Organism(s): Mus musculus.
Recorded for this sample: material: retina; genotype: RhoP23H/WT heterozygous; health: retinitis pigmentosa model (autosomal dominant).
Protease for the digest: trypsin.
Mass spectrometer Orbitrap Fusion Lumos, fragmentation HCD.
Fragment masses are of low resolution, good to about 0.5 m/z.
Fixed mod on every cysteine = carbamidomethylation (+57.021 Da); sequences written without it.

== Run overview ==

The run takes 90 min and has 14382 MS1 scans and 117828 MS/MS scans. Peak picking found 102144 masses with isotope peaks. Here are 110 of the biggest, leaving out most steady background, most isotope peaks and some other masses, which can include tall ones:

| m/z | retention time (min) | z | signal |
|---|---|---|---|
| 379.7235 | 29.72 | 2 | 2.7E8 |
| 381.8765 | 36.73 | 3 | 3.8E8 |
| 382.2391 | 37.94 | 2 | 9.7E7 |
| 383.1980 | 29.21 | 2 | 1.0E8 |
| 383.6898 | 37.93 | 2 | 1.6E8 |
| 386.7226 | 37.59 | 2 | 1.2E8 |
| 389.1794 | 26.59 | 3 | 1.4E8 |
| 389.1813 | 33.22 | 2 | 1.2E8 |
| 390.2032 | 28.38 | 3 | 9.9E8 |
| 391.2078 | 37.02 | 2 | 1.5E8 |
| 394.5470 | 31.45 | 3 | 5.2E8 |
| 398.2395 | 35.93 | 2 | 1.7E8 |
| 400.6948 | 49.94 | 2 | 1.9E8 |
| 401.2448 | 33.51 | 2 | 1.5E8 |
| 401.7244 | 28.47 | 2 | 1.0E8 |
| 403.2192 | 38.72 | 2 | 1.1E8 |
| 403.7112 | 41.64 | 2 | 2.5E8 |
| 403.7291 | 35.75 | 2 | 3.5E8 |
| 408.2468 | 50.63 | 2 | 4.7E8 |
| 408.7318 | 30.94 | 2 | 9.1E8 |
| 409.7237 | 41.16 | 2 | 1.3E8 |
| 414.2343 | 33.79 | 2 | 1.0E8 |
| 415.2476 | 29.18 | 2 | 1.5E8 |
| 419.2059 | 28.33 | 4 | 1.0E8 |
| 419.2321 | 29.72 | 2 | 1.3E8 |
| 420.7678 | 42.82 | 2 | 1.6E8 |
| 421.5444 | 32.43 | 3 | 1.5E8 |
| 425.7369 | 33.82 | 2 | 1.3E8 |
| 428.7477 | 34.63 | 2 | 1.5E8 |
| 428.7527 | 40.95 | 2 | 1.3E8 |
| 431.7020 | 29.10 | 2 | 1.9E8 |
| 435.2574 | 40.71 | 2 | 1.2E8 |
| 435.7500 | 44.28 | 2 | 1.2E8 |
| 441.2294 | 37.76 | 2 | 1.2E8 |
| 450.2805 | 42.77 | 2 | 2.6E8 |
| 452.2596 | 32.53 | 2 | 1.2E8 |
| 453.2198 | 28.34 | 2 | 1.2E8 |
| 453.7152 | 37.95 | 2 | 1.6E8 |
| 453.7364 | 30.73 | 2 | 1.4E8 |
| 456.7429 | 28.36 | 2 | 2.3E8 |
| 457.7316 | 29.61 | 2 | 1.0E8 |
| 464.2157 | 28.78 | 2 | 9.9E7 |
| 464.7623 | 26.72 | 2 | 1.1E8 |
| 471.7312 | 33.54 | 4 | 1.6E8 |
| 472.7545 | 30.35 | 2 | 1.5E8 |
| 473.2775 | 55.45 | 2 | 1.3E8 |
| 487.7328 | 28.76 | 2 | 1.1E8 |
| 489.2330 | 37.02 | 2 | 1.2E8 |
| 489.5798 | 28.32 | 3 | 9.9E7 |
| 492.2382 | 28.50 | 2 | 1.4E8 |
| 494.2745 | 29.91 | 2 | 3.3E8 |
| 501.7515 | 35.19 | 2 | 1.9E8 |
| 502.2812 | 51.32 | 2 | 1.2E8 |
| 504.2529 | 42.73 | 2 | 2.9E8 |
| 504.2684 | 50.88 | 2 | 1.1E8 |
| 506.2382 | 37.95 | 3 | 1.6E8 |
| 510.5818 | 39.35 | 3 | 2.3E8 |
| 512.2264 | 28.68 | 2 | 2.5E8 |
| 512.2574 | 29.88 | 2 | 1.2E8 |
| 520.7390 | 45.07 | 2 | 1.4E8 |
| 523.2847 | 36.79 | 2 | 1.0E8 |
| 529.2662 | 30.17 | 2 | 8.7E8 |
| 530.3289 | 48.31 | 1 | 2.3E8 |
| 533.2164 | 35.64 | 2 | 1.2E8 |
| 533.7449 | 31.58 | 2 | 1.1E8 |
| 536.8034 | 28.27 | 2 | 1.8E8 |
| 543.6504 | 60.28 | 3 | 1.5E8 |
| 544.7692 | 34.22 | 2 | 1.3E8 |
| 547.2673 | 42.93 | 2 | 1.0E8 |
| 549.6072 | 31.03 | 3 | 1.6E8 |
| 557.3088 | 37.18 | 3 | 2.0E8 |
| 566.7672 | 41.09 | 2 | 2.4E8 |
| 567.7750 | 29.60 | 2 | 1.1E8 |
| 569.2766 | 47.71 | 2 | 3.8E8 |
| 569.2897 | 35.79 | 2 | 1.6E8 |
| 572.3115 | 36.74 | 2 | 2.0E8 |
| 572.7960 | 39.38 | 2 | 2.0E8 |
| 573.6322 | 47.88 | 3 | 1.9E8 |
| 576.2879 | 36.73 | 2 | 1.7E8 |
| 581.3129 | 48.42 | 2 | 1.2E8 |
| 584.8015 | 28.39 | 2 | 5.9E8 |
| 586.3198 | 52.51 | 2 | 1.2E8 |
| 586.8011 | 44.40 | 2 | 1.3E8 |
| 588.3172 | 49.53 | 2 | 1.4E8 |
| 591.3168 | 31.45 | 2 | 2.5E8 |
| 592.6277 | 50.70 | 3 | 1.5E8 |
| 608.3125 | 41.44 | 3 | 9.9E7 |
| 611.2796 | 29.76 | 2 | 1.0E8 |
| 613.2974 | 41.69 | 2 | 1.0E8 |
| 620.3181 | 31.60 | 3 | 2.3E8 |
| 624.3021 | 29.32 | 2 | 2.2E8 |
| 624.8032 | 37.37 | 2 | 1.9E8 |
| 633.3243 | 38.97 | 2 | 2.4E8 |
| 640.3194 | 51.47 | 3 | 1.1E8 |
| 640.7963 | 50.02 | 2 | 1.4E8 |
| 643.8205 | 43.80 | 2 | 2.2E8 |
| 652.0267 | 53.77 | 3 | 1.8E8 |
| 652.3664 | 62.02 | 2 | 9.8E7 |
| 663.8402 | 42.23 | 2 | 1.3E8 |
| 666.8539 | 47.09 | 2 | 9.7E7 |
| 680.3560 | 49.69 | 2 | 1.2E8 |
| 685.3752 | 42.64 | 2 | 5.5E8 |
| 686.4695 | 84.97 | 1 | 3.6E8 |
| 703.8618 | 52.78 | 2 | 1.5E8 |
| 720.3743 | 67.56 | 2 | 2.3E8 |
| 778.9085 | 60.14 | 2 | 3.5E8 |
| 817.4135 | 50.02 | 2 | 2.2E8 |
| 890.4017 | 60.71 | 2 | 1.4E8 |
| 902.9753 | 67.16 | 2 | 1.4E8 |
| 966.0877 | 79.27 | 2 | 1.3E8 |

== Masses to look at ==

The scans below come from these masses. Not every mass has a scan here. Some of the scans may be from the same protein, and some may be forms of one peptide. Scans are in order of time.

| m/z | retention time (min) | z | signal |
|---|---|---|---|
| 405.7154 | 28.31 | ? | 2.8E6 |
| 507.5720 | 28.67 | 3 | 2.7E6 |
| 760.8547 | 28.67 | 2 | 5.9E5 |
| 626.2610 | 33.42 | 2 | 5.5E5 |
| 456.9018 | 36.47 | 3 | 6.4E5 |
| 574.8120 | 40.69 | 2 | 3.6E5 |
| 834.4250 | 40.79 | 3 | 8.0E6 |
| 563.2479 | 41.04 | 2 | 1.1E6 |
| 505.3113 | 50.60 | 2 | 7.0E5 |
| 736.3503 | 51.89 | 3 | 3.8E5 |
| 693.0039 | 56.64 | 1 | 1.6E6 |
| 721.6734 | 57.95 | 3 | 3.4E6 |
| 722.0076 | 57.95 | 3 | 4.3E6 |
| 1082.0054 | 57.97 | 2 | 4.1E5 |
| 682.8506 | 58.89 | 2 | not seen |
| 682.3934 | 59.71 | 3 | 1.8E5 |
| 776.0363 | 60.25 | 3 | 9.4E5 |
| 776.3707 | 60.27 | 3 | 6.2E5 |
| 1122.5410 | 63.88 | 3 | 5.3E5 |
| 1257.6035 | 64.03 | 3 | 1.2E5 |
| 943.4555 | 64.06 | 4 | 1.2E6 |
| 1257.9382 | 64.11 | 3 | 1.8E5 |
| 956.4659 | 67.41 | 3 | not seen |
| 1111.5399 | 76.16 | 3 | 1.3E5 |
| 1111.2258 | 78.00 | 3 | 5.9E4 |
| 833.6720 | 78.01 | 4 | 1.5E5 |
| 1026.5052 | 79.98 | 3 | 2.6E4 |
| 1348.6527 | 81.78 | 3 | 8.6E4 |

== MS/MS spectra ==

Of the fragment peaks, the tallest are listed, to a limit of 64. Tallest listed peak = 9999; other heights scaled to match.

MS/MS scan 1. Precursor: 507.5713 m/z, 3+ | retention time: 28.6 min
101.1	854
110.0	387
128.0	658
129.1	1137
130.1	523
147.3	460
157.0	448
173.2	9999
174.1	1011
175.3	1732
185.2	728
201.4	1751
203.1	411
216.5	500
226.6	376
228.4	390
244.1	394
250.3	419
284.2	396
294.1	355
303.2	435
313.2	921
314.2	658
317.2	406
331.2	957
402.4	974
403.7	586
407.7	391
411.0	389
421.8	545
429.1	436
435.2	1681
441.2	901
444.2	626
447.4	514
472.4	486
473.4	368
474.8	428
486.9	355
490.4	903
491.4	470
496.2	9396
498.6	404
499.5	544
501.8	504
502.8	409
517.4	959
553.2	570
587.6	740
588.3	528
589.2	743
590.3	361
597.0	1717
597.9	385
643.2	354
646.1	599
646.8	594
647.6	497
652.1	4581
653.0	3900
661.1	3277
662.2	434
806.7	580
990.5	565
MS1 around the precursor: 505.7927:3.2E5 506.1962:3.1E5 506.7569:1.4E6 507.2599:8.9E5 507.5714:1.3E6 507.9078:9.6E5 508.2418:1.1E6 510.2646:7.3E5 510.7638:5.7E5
Interpretation: TVQSDPSCEDVKR (confident)
Annotated peaks:
173.2 a(2)
175.3 y(1)
201.4 b(2)
303.2 y(2)
331.2 y(8)^3
402.4 y(3)
435.2 y(11)-18^3
441.2 y(11)^3
447.4 y(7)^2
496.2 y(8)^2
499.5 y(4)-18
517.4 y(4)
597.0 y(10)^2
652.1 y(11)-18^2
661.1 y(11)^2
990.5 y(8)

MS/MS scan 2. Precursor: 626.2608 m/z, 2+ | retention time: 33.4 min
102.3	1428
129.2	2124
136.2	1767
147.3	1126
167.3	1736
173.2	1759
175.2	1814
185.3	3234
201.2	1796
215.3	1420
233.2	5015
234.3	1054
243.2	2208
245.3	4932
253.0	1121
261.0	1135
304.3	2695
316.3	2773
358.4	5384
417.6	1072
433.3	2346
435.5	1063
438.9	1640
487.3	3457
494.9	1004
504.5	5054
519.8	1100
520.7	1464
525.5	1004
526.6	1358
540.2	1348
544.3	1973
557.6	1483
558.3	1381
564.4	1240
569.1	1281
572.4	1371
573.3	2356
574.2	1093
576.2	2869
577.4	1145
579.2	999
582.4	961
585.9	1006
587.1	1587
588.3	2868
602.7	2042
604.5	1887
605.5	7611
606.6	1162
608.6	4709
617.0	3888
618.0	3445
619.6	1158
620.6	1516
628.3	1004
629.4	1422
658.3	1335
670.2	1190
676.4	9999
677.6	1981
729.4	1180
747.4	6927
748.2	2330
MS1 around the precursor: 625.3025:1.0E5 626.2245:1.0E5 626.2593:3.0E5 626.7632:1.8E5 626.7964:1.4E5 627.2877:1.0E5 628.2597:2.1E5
Interpretation: EMDEAATAEER (confident)
Annotated peaks:
175.2 y(1)
233.2 a(2)
243.2 b(2)-18
261.0 b(2)
304.3 y(2)
433.3 y(3)
438.9 y(8)^2
504.5 y(4)
576.2 b(5)
577.4 b(5) 13C
588.3 y(5)-17
605.5 y(5)
606.6 y(5) 13C
617.0 parent-18^2
658.3 y(6)-18
676.4 y(6)
677.6 y(6) 13C
729.4 y(7)-18
747.4 y(7)

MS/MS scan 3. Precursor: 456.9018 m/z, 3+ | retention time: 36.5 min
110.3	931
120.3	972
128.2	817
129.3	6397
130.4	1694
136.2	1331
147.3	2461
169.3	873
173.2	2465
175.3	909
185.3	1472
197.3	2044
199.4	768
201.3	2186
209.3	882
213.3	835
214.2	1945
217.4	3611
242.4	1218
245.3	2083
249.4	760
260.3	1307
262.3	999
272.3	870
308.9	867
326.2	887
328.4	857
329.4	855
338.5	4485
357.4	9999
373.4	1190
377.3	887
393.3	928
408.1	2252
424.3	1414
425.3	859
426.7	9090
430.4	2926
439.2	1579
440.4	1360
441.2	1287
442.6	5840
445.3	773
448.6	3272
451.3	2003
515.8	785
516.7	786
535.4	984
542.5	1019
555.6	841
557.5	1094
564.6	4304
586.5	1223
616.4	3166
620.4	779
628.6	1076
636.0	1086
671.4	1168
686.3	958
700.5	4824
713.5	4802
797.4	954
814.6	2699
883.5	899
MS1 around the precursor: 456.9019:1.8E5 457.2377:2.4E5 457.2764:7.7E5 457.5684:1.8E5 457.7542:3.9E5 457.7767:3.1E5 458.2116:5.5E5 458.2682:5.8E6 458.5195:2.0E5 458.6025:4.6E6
Interpretation: KLPFPDETHER (probable); alternatively QLMGLLGDDGPPR (unlikely)
Different peptides fit this precursor.
Annotated peaks for the leading candidate:
175.3 y(1)
214.2 a(2)
442.6 y(7)^2
515.8 y(8)^2
564.6 y(9)^2
671.4 y(5)
883.5 y(7)

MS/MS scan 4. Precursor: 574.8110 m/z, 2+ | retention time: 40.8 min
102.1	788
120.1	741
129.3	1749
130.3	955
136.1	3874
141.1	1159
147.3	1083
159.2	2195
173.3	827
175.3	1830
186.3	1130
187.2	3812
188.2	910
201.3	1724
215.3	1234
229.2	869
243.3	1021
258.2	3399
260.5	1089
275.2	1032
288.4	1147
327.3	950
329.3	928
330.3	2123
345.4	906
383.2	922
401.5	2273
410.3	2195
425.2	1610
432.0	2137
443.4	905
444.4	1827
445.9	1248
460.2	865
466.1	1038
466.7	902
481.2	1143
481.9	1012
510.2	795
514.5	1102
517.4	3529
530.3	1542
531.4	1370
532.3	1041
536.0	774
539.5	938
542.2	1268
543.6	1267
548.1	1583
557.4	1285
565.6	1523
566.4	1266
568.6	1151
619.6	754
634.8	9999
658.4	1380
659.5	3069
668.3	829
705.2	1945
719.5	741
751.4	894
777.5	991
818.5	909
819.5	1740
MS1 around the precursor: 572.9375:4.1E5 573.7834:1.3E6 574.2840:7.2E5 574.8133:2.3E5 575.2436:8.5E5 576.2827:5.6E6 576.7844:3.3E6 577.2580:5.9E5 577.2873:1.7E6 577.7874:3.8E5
Interpretation: EAELAPAPPPR via the M+1 peak (probable)
Annotated peaks:
102.1 a(1)
173.3 a(2)
175.3 y(1)
201.3 b(2)
330.3 b(3)
443.4 b(4)
510.2 y(10)^2
565.6 parent-18^2
818.5 y(8)

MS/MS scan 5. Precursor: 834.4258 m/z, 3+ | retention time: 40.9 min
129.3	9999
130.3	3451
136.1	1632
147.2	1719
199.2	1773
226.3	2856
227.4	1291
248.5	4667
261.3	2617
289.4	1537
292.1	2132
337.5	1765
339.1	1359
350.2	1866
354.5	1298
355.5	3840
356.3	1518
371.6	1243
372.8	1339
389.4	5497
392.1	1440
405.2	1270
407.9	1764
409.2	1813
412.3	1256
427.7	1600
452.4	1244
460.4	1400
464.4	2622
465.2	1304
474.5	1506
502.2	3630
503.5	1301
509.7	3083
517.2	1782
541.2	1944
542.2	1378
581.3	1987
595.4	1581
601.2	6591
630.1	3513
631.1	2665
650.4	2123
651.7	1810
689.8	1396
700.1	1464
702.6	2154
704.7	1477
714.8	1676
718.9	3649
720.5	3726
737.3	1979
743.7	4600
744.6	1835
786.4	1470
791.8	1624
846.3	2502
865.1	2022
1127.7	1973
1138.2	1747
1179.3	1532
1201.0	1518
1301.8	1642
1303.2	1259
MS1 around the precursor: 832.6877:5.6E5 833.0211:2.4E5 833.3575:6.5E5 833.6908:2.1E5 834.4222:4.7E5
Interpretation: KPYQLIAQDNEPEKPVADSETK via the M+1 peak (probable)
Annotated peaks:
129.3 y(1)-18
136.1 immonium Y
147.2 y(1)
226.3 b(2)
248.5 y(2)
389.4 b(3)
407.9 b(7)^2
464.4 y(4)
517.2 b(4)
601.2 y(11)^2
650.4 y(6)
743.7 b(6)
744.6 b(6) 13C
791.8 y(21)^3
846.3 y(8)
1138.2 y(20)^2

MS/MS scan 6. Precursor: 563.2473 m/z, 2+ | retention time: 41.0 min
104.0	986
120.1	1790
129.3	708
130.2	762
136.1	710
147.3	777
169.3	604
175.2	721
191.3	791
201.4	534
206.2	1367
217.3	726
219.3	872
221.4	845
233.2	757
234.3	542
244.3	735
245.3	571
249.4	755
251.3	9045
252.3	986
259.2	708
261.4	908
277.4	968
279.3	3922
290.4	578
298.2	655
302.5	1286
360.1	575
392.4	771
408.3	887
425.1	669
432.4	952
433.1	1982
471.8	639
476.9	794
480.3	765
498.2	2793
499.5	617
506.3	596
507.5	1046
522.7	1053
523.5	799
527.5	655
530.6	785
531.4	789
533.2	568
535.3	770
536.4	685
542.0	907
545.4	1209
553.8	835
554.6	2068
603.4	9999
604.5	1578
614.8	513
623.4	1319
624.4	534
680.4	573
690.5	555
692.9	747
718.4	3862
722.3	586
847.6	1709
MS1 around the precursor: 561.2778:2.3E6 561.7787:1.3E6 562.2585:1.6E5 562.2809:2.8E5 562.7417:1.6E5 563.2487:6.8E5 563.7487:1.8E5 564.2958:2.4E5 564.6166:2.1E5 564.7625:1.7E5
Interpretation: MFEDPETTR (likely)
Annotated peaks:
120.1 immonium F
175.2 y(1)
251.3 a(2)
259.2 y(2)-17
279.3 b(2)
302.5 y(5)^2
408.3 b(3)
554.6 parent-18^2
603.4 y(5)
604.5 y(5) 13C
718.4 y(6)
847.6 y(7)

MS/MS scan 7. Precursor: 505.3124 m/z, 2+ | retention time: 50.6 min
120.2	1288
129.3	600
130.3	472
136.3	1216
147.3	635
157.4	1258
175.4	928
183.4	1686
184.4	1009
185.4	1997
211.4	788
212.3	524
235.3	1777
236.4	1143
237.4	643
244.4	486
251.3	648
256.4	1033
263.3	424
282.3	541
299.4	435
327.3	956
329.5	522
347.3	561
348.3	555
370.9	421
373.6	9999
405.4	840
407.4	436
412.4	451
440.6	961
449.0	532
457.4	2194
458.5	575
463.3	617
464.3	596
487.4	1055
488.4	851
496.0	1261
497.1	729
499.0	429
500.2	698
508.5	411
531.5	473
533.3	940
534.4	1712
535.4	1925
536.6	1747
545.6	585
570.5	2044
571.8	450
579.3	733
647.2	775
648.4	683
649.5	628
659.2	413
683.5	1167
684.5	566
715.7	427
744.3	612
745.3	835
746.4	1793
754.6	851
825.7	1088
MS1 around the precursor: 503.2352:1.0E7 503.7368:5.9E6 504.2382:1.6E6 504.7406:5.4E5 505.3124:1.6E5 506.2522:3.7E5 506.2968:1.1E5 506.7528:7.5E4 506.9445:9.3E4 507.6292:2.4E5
Interpretation: LAAALLGAGPR (confident)
Annotated peaks:
157.4 a(2)
175.4 y(1)
185.4 b(2)
256.4 b(3)
299.4 a(4)
327.3 b(4)
449.0 y(10)^2
457.4 y(5)
458.5 y(5) 13C
570.5 y(6)
683.5 y(7)
684.5 y(7) 13C
754.6 y(8)
825.7 y(9)

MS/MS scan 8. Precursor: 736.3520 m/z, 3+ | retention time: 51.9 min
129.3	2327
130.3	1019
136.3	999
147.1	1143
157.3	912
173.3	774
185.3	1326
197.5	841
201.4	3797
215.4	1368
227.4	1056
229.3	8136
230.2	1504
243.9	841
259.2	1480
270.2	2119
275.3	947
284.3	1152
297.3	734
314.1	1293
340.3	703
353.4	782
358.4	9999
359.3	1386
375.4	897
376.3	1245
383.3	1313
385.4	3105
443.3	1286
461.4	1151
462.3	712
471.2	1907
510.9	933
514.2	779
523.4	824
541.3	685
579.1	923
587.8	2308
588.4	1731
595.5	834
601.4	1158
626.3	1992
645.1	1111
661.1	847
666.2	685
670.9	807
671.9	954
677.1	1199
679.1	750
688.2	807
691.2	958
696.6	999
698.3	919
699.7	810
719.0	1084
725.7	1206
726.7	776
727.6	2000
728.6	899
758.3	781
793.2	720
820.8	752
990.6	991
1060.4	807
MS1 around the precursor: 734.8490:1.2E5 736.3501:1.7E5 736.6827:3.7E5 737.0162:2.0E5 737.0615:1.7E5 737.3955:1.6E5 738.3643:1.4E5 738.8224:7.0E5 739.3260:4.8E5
Interpretation: VEELPGDN[+0.9840]GVEFTQDDSVKK (likely); alternatively VEELPGDNGVEFTQ[+0.9840]DDSVKK (unlikely); alternatively VEELPGDNGVEFTQDDSVKK via the M+1 peak (unlikely)
Annotated peaks for the leading candidate:
147.1 y(1)
201.4 a(2)
229.3 b(2)
275.3 y(2)
340.3 b(3)-18
358.4 b(3)
359.3 b(3) 13C
443.3 y(4)-18 or a(4)
461.4 y(4)
471.2 b(4)
677.1 y(12)^2
820.8 y(15)^2

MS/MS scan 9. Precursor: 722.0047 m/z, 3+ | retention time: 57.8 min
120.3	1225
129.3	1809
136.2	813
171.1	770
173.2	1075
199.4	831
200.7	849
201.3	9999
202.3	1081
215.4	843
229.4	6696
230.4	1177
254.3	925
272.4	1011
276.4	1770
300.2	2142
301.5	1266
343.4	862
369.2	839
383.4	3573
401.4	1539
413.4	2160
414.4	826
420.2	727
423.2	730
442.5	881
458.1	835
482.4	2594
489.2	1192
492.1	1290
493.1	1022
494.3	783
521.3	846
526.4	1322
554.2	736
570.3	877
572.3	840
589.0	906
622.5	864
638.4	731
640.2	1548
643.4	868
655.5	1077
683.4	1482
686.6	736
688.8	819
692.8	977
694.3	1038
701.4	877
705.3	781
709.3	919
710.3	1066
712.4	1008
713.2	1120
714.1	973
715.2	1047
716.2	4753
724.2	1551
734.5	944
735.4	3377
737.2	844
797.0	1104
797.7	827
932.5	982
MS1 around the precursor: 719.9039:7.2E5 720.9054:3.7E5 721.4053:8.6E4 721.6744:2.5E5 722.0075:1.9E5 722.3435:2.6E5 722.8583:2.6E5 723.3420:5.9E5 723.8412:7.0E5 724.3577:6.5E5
Interpretation: DLATVAFCDAQSTQEIHEK via the M+1 peak (probable)
Annotated peaks:
120.3 immonium F
129.3 y(1)-18
201.3 a(2)
229.4 b(2)
272.4 a(3)
276.4 y(2)
383.4 b(4)-18
401.4 b(4)
413.4 y(3)
414.4 y(3) 13C
482.4 b(5)-18
638.4 y(5)-17
655.5 y(5)
797.0 y(13)^2

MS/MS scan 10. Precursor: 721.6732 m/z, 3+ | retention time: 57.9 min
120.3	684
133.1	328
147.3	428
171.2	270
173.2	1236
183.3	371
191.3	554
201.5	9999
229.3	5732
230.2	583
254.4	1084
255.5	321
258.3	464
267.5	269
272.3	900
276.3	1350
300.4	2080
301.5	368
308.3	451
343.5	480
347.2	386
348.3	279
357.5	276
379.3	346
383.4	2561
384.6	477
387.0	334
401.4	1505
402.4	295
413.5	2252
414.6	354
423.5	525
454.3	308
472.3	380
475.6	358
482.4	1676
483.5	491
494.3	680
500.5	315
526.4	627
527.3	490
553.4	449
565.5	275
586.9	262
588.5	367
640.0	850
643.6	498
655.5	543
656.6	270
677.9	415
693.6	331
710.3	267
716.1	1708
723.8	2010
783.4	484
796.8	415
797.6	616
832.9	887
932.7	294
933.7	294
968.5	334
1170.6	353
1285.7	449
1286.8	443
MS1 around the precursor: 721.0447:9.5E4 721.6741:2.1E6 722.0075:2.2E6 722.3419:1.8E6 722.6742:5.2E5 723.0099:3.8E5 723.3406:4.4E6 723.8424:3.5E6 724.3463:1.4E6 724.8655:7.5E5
Interpretation: DLATVAFCDAQSTQEIHEK (confident)
Annotated peaks:
120.3 immonium F
147.3 y(1)
201.5 b(4)^2
229.3 b(2)
258.3 y(2)-18
272.3 a(3)
276.3 y(2)
300.4 b(3)
383.4 b(4)-18
384.6 b(4)-18 13C
401.4 b(4)
402.4 b(4) 13C
413.5 y(3)
414.6 y(3) 13C
482.4 b(5)-18
483.5 b(5)-18 13C
500.5 b(5)
526.4 y(4)
553.4 b(6)-18
643.6 y(11)^2
655.5 y(5)
656.6 y(5) 13C
716.1 parent-18^3
723.8 y(12)^2
932.7 y(16)^2
1285.7 y(11)
1286.8 y(11) 13C

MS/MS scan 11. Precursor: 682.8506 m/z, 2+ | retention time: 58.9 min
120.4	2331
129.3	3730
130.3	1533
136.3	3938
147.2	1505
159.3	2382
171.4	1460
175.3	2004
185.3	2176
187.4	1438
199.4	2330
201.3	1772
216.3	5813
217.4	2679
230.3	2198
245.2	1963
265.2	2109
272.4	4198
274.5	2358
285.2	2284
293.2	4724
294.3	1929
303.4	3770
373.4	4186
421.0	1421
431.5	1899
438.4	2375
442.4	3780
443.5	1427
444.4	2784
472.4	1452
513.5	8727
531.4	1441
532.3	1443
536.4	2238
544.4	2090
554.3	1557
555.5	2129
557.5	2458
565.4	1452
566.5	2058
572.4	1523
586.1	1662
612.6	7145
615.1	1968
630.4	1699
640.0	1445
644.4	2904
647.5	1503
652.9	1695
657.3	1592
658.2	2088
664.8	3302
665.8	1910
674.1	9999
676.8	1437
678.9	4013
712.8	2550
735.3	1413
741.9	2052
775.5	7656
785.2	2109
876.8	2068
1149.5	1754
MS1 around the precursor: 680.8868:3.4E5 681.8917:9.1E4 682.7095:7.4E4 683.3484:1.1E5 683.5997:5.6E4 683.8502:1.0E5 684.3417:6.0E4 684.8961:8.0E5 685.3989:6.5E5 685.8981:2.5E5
Interpretation: TNSWTYVAGLPR (confident)
Annotated peaks:
136.3 immonium Y
159.3 immonium W
175.3 y(1)
216.3 b(2)
272.4 y(2)
285.2 b(3)-18
303.4 b(3)
442.4 y(4)
443.5 y(4) 13C
472.4 b(4)-17
513.5 y(5)
572.4 b(5)-18
612.6 y(6)
674.1 parent-18^2
775.5 y(7)
876.8 y(8)

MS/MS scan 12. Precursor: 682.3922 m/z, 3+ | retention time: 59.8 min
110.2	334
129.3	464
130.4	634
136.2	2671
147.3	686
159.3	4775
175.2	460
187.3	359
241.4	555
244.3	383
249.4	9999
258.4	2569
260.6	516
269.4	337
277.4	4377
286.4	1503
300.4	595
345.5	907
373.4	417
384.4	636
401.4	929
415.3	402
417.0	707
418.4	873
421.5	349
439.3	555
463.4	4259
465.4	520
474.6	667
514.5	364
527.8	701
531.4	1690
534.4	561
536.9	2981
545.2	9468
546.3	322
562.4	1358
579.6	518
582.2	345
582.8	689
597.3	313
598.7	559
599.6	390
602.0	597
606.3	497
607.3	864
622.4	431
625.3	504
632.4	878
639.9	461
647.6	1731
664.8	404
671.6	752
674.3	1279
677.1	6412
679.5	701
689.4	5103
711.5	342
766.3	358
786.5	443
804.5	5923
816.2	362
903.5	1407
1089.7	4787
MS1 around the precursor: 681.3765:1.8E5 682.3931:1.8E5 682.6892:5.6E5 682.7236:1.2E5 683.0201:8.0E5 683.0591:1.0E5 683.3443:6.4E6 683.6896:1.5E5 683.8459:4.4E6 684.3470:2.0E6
Interpretation: no confident match

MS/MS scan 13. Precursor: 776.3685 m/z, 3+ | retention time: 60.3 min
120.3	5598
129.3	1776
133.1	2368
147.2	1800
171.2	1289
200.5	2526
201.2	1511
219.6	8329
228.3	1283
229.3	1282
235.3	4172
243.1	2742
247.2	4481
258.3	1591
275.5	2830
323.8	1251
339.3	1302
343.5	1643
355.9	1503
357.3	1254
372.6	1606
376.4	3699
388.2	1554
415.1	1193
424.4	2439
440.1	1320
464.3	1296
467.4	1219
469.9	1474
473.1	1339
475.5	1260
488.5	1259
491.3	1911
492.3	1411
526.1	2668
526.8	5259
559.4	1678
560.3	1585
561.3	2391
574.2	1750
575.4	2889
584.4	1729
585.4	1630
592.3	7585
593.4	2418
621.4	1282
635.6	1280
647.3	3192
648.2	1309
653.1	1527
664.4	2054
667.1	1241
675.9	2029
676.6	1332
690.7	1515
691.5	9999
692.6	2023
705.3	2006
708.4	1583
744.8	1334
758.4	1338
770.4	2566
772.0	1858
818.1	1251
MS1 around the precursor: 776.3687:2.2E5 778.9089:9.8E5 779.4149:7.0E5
Interpretation: HPSAVTACN[+0.9840]LDLENLVTDSNR (likely); alternatively HPSAVTACNLDLEN[+0.9840]LVTDSNR (unlikely)
Positional isomers that this scan does not fully resolve.
Annotated peaks for the leading candidate:
235.3 b(2)
376.4 y(3)
491.3 y(4)
526.8 b(10)^2
584.4 b(11)^2
592.3 y(5)
664.4 b(7)
691.5 y(6)
692.6 y(6) 13C

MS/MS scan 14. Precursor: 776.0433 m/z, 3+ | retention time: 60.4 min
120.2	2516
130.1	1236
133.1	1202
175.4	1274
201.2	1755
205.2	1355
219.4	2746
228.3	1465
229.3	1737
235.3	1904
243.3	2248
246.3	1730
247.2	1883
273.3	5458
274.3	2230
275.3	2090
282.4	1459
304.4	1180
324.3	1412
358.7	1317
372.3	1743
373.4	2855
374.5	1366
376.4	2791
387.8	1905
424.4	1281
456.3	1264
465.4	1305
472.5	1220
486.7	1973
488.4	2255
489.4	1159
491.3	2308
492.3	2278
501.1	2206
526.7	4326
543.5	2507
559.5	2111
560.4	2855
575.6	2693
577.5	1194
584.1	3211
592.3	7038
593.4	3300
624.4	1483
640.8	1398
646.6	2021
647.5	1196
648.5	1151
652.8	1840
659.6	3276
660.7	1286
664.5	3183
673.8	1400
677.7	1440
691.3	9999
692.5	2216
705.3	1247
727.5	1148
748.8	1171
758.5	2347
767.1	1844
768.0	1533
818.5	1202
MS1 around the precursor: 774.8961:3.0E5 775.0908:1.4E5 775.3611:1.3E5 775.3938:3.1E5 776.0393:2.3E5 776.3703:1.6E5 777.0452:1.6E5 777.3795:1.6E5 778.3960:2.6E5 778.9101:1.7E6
Interpretation: HPSAVTACNLDLENLVTDSNR (confident)
Annotated peaks:
235.3 b(2)
376.4 y(3)
491.3 y(4)
526.7 b(10)^2
584.1 b(11)^2
592.3 y(5)
664.5 b(7)
691.3 y(6)
692.5 y(6) 13C
818.5 b(15)^2

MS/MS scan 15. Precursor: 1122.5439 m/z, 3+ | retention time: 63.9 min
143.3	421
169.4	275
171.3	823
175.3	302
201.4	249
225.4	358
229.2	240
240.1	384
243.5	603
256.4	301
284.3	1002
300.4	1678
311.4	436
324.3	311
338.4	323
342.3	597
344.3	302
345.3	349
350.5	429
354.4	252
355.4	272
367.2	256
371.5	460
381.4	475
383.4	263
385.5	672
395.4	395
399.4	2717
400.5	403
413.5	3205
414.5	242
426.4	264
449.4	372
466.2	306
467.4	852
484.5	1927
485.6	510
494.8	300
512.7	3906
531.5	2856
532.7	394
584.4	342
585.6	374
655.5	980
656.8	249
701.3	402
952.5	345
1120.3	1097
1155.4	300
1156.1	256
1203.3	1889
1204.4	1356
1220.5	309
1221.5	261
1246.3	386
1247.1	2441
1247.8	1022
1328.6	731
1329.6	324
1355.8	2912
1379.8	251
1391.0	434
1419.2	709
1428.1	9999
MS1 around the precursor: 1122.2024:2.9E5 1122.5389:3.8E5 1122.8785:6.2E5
Interpretation: LGIEVPTYSPN[+0.9840]SSQVYNDICERPVDSTPAR (unlikely); alternatively LGIEVPTYSPNSSQVYN[+0.9840]DICERPVDSTPAR (unlikely); alternatively LGIEVPTYSPNSSQ[+0.9840]VYNDICERPVDSTPAR (unlikely)
Positional isomers that this scan does not fully resolve.
Annotated peaks for the leading candidate:
143.3 a(2)
171.3 b(2)
175.3 y(1)
256.4 a(3)
284.3 b(3)
395.4 b(4)-18
413.5 b(4)
414.5 b(4) 13C
426.4 y(4)-18
484.5 a(5)
531.5 y(5)
532.7 y(5) 13C
1120.3 b(20)^2
1155.4 y(20)^2
1247.1 y(22)^2
1428.1 y(25)^2

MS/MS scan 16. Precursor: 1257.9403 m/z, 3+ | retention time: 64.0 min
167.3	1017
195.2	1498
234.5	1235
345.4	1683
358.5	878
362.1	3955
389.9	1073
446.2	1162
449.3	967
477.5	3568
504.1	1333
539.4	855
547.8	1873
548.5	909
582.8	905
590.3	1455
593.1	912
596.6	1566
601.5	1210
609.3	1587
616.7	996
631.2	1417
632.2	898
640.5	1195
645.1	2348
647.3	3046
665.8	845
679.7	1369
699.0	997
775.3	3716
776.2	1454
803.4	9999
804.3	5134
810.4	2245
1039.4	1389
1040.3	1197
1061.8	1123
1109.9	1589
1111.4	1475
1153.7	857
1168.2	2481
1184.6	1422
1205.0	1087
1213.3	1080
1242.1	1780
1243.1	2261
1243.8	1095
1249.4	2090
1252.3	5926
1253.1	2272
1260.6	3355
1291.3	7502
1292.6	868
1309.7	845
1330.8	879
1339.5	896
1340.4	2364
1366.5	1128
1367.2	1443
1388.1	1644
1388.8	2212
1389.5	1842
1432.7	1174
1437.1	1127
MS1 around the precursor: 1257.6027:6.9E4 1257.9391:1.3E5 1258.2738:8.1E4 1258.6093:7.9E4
Interpretation: YGPQYGHPPPPPPPPDYGPHADSPVLMVYGLDQSK via the M+1 peak (likely)
Annotated peaks:
362.1 y(3)
446.2 b(4)
477.5 y(4)
547.8 b(10)^2
590.3 y(5)
596.6 b(11)^2
609.3 b(5)
645.1 b(12)^2
647.3 y(6)
775.3 a(7)
803.4 b(7)
804.3 b(7) 13C
810.4 y(7)
1039.4 y(19)^2
1153.7 y(10)
1168.2 b(22)^2
1184.6 y(33)^3 or y(22)-18^2
1242.1 y(23)^2
1309.7 b(25)^2
1339.5 y(25)^2
1366.5 b(26)^2
1388.1 y(26)^2

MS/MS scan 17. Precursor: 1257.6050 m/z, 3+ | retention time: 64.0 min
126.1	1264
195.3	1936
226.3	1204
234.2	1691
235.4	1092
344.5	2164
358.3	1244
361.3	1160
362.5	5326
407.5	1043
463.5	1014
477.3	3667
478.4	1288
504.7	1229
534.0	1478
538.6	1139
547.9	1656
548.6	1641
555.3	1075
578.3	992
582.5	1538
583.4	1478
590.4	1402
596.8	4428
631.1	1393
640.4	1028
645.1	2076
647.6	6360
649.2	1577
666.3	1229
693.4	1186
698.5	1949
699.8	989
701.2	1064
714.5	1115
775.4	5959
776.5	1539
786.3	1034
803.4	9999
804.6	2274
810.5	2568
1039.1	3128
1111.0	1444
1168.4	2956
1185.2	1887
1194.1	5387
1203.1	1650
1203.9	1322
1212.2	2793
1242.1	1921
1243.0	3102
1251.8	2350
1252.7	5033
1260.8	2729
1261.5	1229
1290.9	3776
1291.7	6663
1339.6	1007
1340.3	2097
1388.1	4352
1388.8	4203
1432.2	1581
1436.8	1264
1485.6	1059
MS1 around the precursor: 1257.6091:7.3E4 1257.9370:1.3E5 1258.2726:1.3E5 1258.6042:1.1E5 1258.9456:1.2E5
Interpretation: YGPQYGHPPPPPPPPDYGPHADSPVLMVYGLDQSK (confident)
Annotated peaks:
234.2 y(2)
362.5 y(3)
477.3 y(4)
478.4 y(4) 13C
547.9 b(10)^2
590.4 y(5)
596.8 b(11)^2
645.1 b(12)^2
647.6 y(6)
666.3 b(6)
693.4 b(13)^2 or y(19)^3
775.4 a(7)
803.4 b(7)
804.6 b(7) 13C
810.5 y(7)
1039.1 y(19)^2
1111.0 b(21)^2
1168.4 b(22)^2
1242.1 y(23)^2
1252.7 y(11)
1290.9 y(24)^2
1339.6 y(25)^2
1388.1 y(26)^2
1432.2 b(27)^2
1436.8 y(13)

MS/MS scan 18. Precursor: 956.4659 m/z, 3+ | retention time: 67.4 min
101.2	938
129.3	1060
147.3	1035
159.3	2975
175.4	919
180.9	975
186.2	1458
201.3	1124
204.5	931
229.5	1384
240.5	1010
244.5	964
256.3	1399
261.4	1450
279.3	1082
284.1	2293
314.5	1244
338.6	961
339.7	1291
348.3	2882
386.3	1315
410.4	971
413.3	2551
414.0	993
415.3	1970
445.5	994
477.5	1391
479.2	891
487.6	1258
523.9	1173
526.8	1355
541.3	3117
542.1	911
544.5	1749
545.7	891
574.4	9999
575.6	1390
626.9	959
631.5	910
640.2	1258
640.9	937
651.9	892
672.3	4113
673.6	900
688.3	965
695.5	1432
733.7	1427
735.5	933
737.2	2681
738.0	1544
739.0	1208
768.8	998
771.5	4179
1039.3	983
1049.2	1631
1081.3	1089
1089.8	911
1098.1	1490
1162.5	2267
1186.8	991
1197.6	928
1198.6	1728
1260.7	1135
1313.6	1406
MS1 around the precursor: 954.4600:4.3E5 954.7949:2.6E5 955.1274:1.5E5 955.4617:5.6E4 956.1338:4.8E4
Interpretation: MPWEQVQGQLPALQDTGHLYPESGGK via the M+1 peak (likely); alternatively MPWEQVQGQLPALQ[+0.9840]DTGHLYPESGGK (unlikely); alternatively MPWEQVQ[+0.9840]GQLPALQDTGHLYPESGGK (unlikely)
Annotated peaks for the leading candidate:
129.3 y(1)-18
147.3 y(1)
159.3 immonium W
186.2 y(2)-18
201.3 a(2)
204.5 y(2)
261.4 y(3)
348.3 y(4)
415.3 b(3)
477.5 y(5)
544.5 b(4)
574.4 y(6)
672.3 b(5)
771.5 b(6)
1098.1 y(21)^2
1162.5 y(22)^2
1186.8 b(21)-18^2
1197.6 b(10)
1260.7 y(12)

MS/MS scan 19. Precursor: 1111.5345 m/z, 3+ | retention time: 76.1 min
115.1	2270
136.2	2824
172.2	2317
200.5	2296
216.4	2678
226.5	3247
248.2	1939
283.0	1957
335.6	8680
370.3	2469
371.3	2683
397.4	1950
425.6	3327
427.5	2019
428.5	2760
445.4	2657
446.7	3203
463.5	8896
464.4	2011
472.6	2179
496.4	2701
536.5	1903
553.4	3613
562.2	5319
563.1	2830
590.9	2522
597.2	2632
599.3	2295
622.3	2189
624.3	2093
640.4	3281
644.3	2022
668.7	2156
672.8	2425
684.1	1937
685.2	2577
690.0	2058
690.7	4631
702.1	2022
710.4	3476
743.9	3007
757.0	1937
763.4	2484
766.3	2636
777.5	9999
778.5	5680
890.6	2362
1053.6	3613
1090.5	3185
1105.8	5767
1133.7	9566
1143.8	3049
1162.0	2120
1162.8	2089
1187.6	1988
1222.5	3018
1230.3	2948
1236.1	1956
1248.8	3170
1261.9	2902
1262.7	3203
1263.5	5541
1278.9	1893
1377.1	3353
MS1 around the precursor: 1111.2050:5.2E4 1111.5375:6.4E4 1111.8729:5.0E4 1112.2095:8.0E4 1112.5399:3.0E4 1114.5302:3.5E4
Interpretation: EASHAGSWYTASGPQ[+0.9840]LNAQLEGWLSQVQSTK (unlikely); alternatively EASHAGSWYTASGPQLNAQLEGWLSQVQSTK via the M+1 peak (unlikely); alternatively EASHAGSWYTASGPQLN[+0.9840]AQLEGWLSQVQSTK (unlikely); alternatively EASHAGSWYTASGPQLNAQ[+0.9840]LEGWLSQVQSTK (unlikely)
Annotated peaks for the leading candidate:
136.2 immonium Y
248.2 y(2)
335.6 y(3)
397.4 a(4)
445.4 y(4)-18
463.5 y(4)
464.4 y(4) 13C
496.4 b(5)
553.4 b(6)
562.2 y(5)
622.3 b(7)-18
640.4 b(7)
690.7 y(6)
702.1 b(14)^2
766.3 b(15)^2
777.5 y(7)
778.5 y(7) 13C
890.6 y(8)
1090.5 b(10)
1105.8 parent-18^3
1133.7 y(10)
1222.5 b(23)^2
1248.8 b(12)
1262.7 y(11)
1278.9 b(24)^2

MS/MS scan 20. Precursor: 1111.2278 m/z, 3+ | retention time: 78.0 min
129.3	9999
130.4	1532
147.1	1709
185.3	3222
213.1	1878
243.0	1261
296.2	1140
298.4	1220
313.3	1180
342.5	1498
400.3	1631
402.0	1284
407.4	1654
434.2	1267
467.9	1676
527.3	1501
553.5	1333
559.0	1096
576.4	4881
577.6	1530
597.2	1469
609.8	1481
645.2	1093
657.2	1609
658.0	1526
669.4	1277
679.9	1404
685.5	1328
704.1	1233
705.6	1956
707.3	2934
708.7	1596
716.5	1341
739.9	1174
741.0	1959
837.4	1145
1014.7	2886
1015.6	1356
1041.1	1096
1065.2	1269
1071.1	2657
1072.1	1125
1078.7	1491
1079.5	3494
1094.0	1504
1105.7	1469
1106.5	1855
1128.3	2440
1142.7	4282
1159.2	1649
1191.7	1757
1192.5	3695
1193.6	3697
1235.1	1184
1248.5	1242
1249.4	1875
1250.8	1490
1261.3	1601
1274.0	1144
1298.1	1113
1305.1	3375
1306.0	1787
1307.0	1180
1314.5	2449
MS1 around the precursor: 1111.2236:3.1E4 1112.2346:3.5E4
Interpretation: IVKPN[+0.9840]GEKPDEFESGISQALLELEMNSDLK (probable)
Annotated peaks:
129.3 y(1)-18
147.1 y(1)
185.3 a(2)
213.1 b(2)
313.3 a(3)
434.2 b(8)^2
553.5 b(5)
576.4 y(5)
577.6 y(5) 13C
707.3 y(6)
1014.7 b(19)^2
1071.1 b(20)^2
1078.7 y(9)
1079.5 b(10)
1191.7 y(10)
1192.5 b(22)^2

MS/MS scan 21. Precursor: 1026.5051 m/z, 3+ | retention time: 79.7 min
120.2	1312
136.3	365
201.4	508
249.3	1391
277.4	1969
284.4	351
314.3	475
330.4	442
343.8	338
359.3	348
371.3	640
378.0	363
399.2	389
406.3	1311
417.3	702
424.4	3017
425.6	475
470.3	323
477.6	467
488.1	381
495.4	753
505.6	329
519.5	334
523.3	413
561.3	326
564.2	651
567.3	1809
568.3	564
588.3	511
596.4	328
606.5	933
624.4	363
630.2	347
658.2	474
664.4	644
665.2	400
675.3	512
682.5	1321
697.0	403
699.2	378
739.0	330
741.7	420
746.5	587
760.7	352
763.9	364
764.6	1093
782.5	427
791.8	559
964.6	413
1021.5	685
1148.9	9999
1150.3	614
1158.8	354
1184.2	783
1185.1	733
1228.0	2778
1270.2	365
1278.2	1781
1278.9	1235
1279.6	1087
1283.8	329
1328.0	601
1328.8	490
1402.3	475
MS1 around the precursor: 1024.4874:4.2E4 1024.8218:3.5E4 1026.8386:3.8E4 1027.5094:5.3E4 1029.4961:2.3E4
Interpretation: EFFVTSAPWSVIDQQAIHPELN[+0.9840]GATYR (possible)
Annotated peaks:
120.2 immonium F
136.3 immonium Y
249.3 a(2)
277.4 b(2)
284.4 y(5)^2
406.3 b(3)-18
424.4 b(3)
425.6 b(3) 13C
523.3 b(4)
567.3 y(5)
568.3 y(5) 13C
606.5 b(5)-18
624.4 b(5)
664.4 y(6)-18
682.5 y(6)
764.6 b(7)-18
782.5 b(7)
1148.9 y(20)^2
1158.8 y(10)
1184.2 y(21)^2
1228.0 y(22)^2
1278.2 y(23)^2
1328.0 y(24)^2

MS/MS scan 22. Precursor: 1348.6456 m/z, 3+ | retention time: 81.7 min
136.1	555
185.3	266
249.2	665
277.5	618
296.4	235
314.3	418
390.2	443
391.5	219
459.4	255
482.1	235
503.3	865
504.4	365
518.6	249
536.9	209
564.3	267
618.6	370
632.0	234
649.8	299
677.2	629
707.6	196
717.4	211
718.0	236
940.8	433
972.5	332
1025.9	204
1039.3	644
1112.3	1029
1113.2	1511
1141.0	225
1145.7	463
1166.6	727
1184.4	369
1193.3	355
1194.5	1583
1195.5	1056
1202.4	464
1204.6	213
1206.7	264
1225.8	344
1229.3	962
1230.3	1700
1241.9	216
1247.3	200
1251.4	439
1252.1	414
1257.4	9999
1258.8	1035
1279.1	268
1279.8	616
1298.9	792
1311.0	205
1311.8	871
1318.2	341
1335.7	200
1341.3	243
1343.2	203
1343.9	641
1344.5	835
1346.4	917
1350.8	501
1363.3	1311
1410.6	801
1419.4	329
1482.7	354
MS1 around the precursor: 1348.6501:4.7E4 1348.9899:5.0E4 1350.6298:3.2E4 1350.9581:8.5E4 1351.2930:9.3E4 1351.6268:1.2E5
Interpretation: LYPSESYLQN[+0.9840]YEVAYPDCSPVHLISEASLVDLNTR (unlikely); alternatively LYPSESYLQ[+0.9840]NYEVAYPDCSPVHLISEASLVDLNTR (unlikely)
Positional isomers that this scan does not fully resolve.
Annotated peaks for the leading candidate:
136.1 immonium Y
249.2 a(2)
390.2 y(3)
459.4 y(8)^2
503.3 y(4)
504.4 y(4) 13C
677.2 b(6)
717.4 y(6)
1112.3 y(20)^2
1141.0 b(19)^2
1204.6 y(11)
1229.3 y(22)^2
1230.3 b(21)-18^2
1343.2 y(24)^2

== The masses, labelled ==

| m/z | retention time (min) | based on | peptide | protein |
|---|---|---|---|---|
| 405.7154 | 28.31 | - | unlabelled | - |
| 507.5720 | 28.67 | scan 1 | TVQSDPSCEDVKR | Arl6 |
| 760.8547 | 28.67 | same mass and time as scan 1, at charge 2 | TVQSDPSCEDVKR | Arl6 |
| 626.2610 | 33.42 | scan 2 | EMDEAATAEER | Eif4g1 |
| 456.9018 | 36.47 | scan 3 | KLPFPDETHER | - |
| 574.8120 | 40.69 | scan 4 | EAELAPAPPPR via the M+1 peak | Lactbl1 |
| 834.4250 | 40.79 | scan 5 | KPYQLIAQDNEPEKPVADSETK via the M+1 peak | Slc1a3 |
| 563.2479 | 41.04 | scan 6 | MFEDPETTR (uncertain) | Eif3e, if the peptide is right |
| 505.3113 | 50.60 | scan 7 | LAAALLGAGPR | Lactbl1 |
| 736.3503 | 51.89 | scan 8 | VEELPGDN[+0.9840]GVEFTQDDSVKK (modification uncertain) | Fbxo2 |
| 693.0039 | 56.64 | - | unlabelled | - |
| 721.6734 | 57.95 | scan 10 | DLATVAFCDAQSTQEIHEK | Ctbp2 (or a close relative) |
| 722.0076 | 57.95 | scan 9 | DLATVAFCDAQSTQEIHEK via the M+1 peak | Ctbp2 (or a close relative) |
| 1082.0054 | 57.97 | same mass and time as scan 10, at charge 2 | DLATVAFCDAQSTQEIHEK | Ctbp2 (or a close relative) |
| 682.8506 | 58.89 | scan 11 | TNSWTYVAGLPR | Klhl36 |
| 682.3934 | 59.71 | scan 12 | unlabelled | - |
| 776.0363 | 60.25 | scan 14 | HPSAVTACNLDLENLVTDSNR | Copg1 |
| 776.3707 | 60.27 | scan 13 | HPSAVTACN[+0.9840]LDLENLVTDSNR (site uncertain) | Copg1 |
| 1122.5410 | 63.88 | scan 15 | LGIEVPTYSPN[+0.9840]SSQVYNDICERPVDSTPAR (only a guess) | Ctbp2, if the peptide is right |
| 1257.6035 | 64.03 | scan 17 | YGPQYGHPPPPPPPPDYGPHADSPVLMVYGLDQSK | Hnrnpl |
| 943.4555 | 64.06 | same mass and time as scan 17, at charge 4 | YGPQYGHPPPPPPPPDYGPHADSPVLMVYGLDQSK | Hnrnpl |
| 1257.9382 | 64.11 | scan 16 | YGPQYGHPPPPPPPPDYGPHADSPVLMVYGLDQSK via the M+1 peak (uncertain) | Hnrnpl, if the peptide is right |
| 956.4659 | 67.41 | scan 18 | MPWEQVQGQLPALQDTGHLYPESGGK via the M+1 peak (modification uncertain) | Ctbp2 (or a close relative) |
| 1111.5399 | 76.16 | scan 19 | EASHAGSWYTASGPQ[+0.9840]LNAQLEGWLSQVQSTK (modification uncertain) | Memo1 |
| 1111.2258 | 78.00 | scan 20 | IVKPN[+0.9840]GEKPDEFESGISQALLELEMNSDLK | Rps7 |
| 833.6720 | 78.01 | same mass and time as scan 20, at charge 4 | IVKPN[+0.9840]GEKPDEFESGISQALLELEMNSDLK | Rps7 |
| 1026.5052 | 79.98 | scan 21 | EFFVTSAPWSVIDQQAIHPELN[+0.9840]GATYR (only a guess) | Ctbp2 (or a close relative), if the peptide is right |
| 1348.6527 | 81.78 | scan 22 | LYPSESYLQN[+0.9840]YEVAYPDCSPVHLISEASLVDLNTR (only a guess) | Mtarc2, if the peptide is right |

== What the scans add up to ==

- Scans 4 and 7: 2 peptides of Lactamase, beta-like 1 (Lactbl1, S4R213). These scans cover residues 342-352 and 449-459 of its 581 residues.
- Scans 9, 10 and 18: 2 peptides of Isoform 2 of C-terminal-binding protein 2 (Ctbp2, P56546-2). These scans cover residues 138-163 and 596-614 of its 988 residues. Each could also come from a close relative. Scans 15 and 21 may belong here too.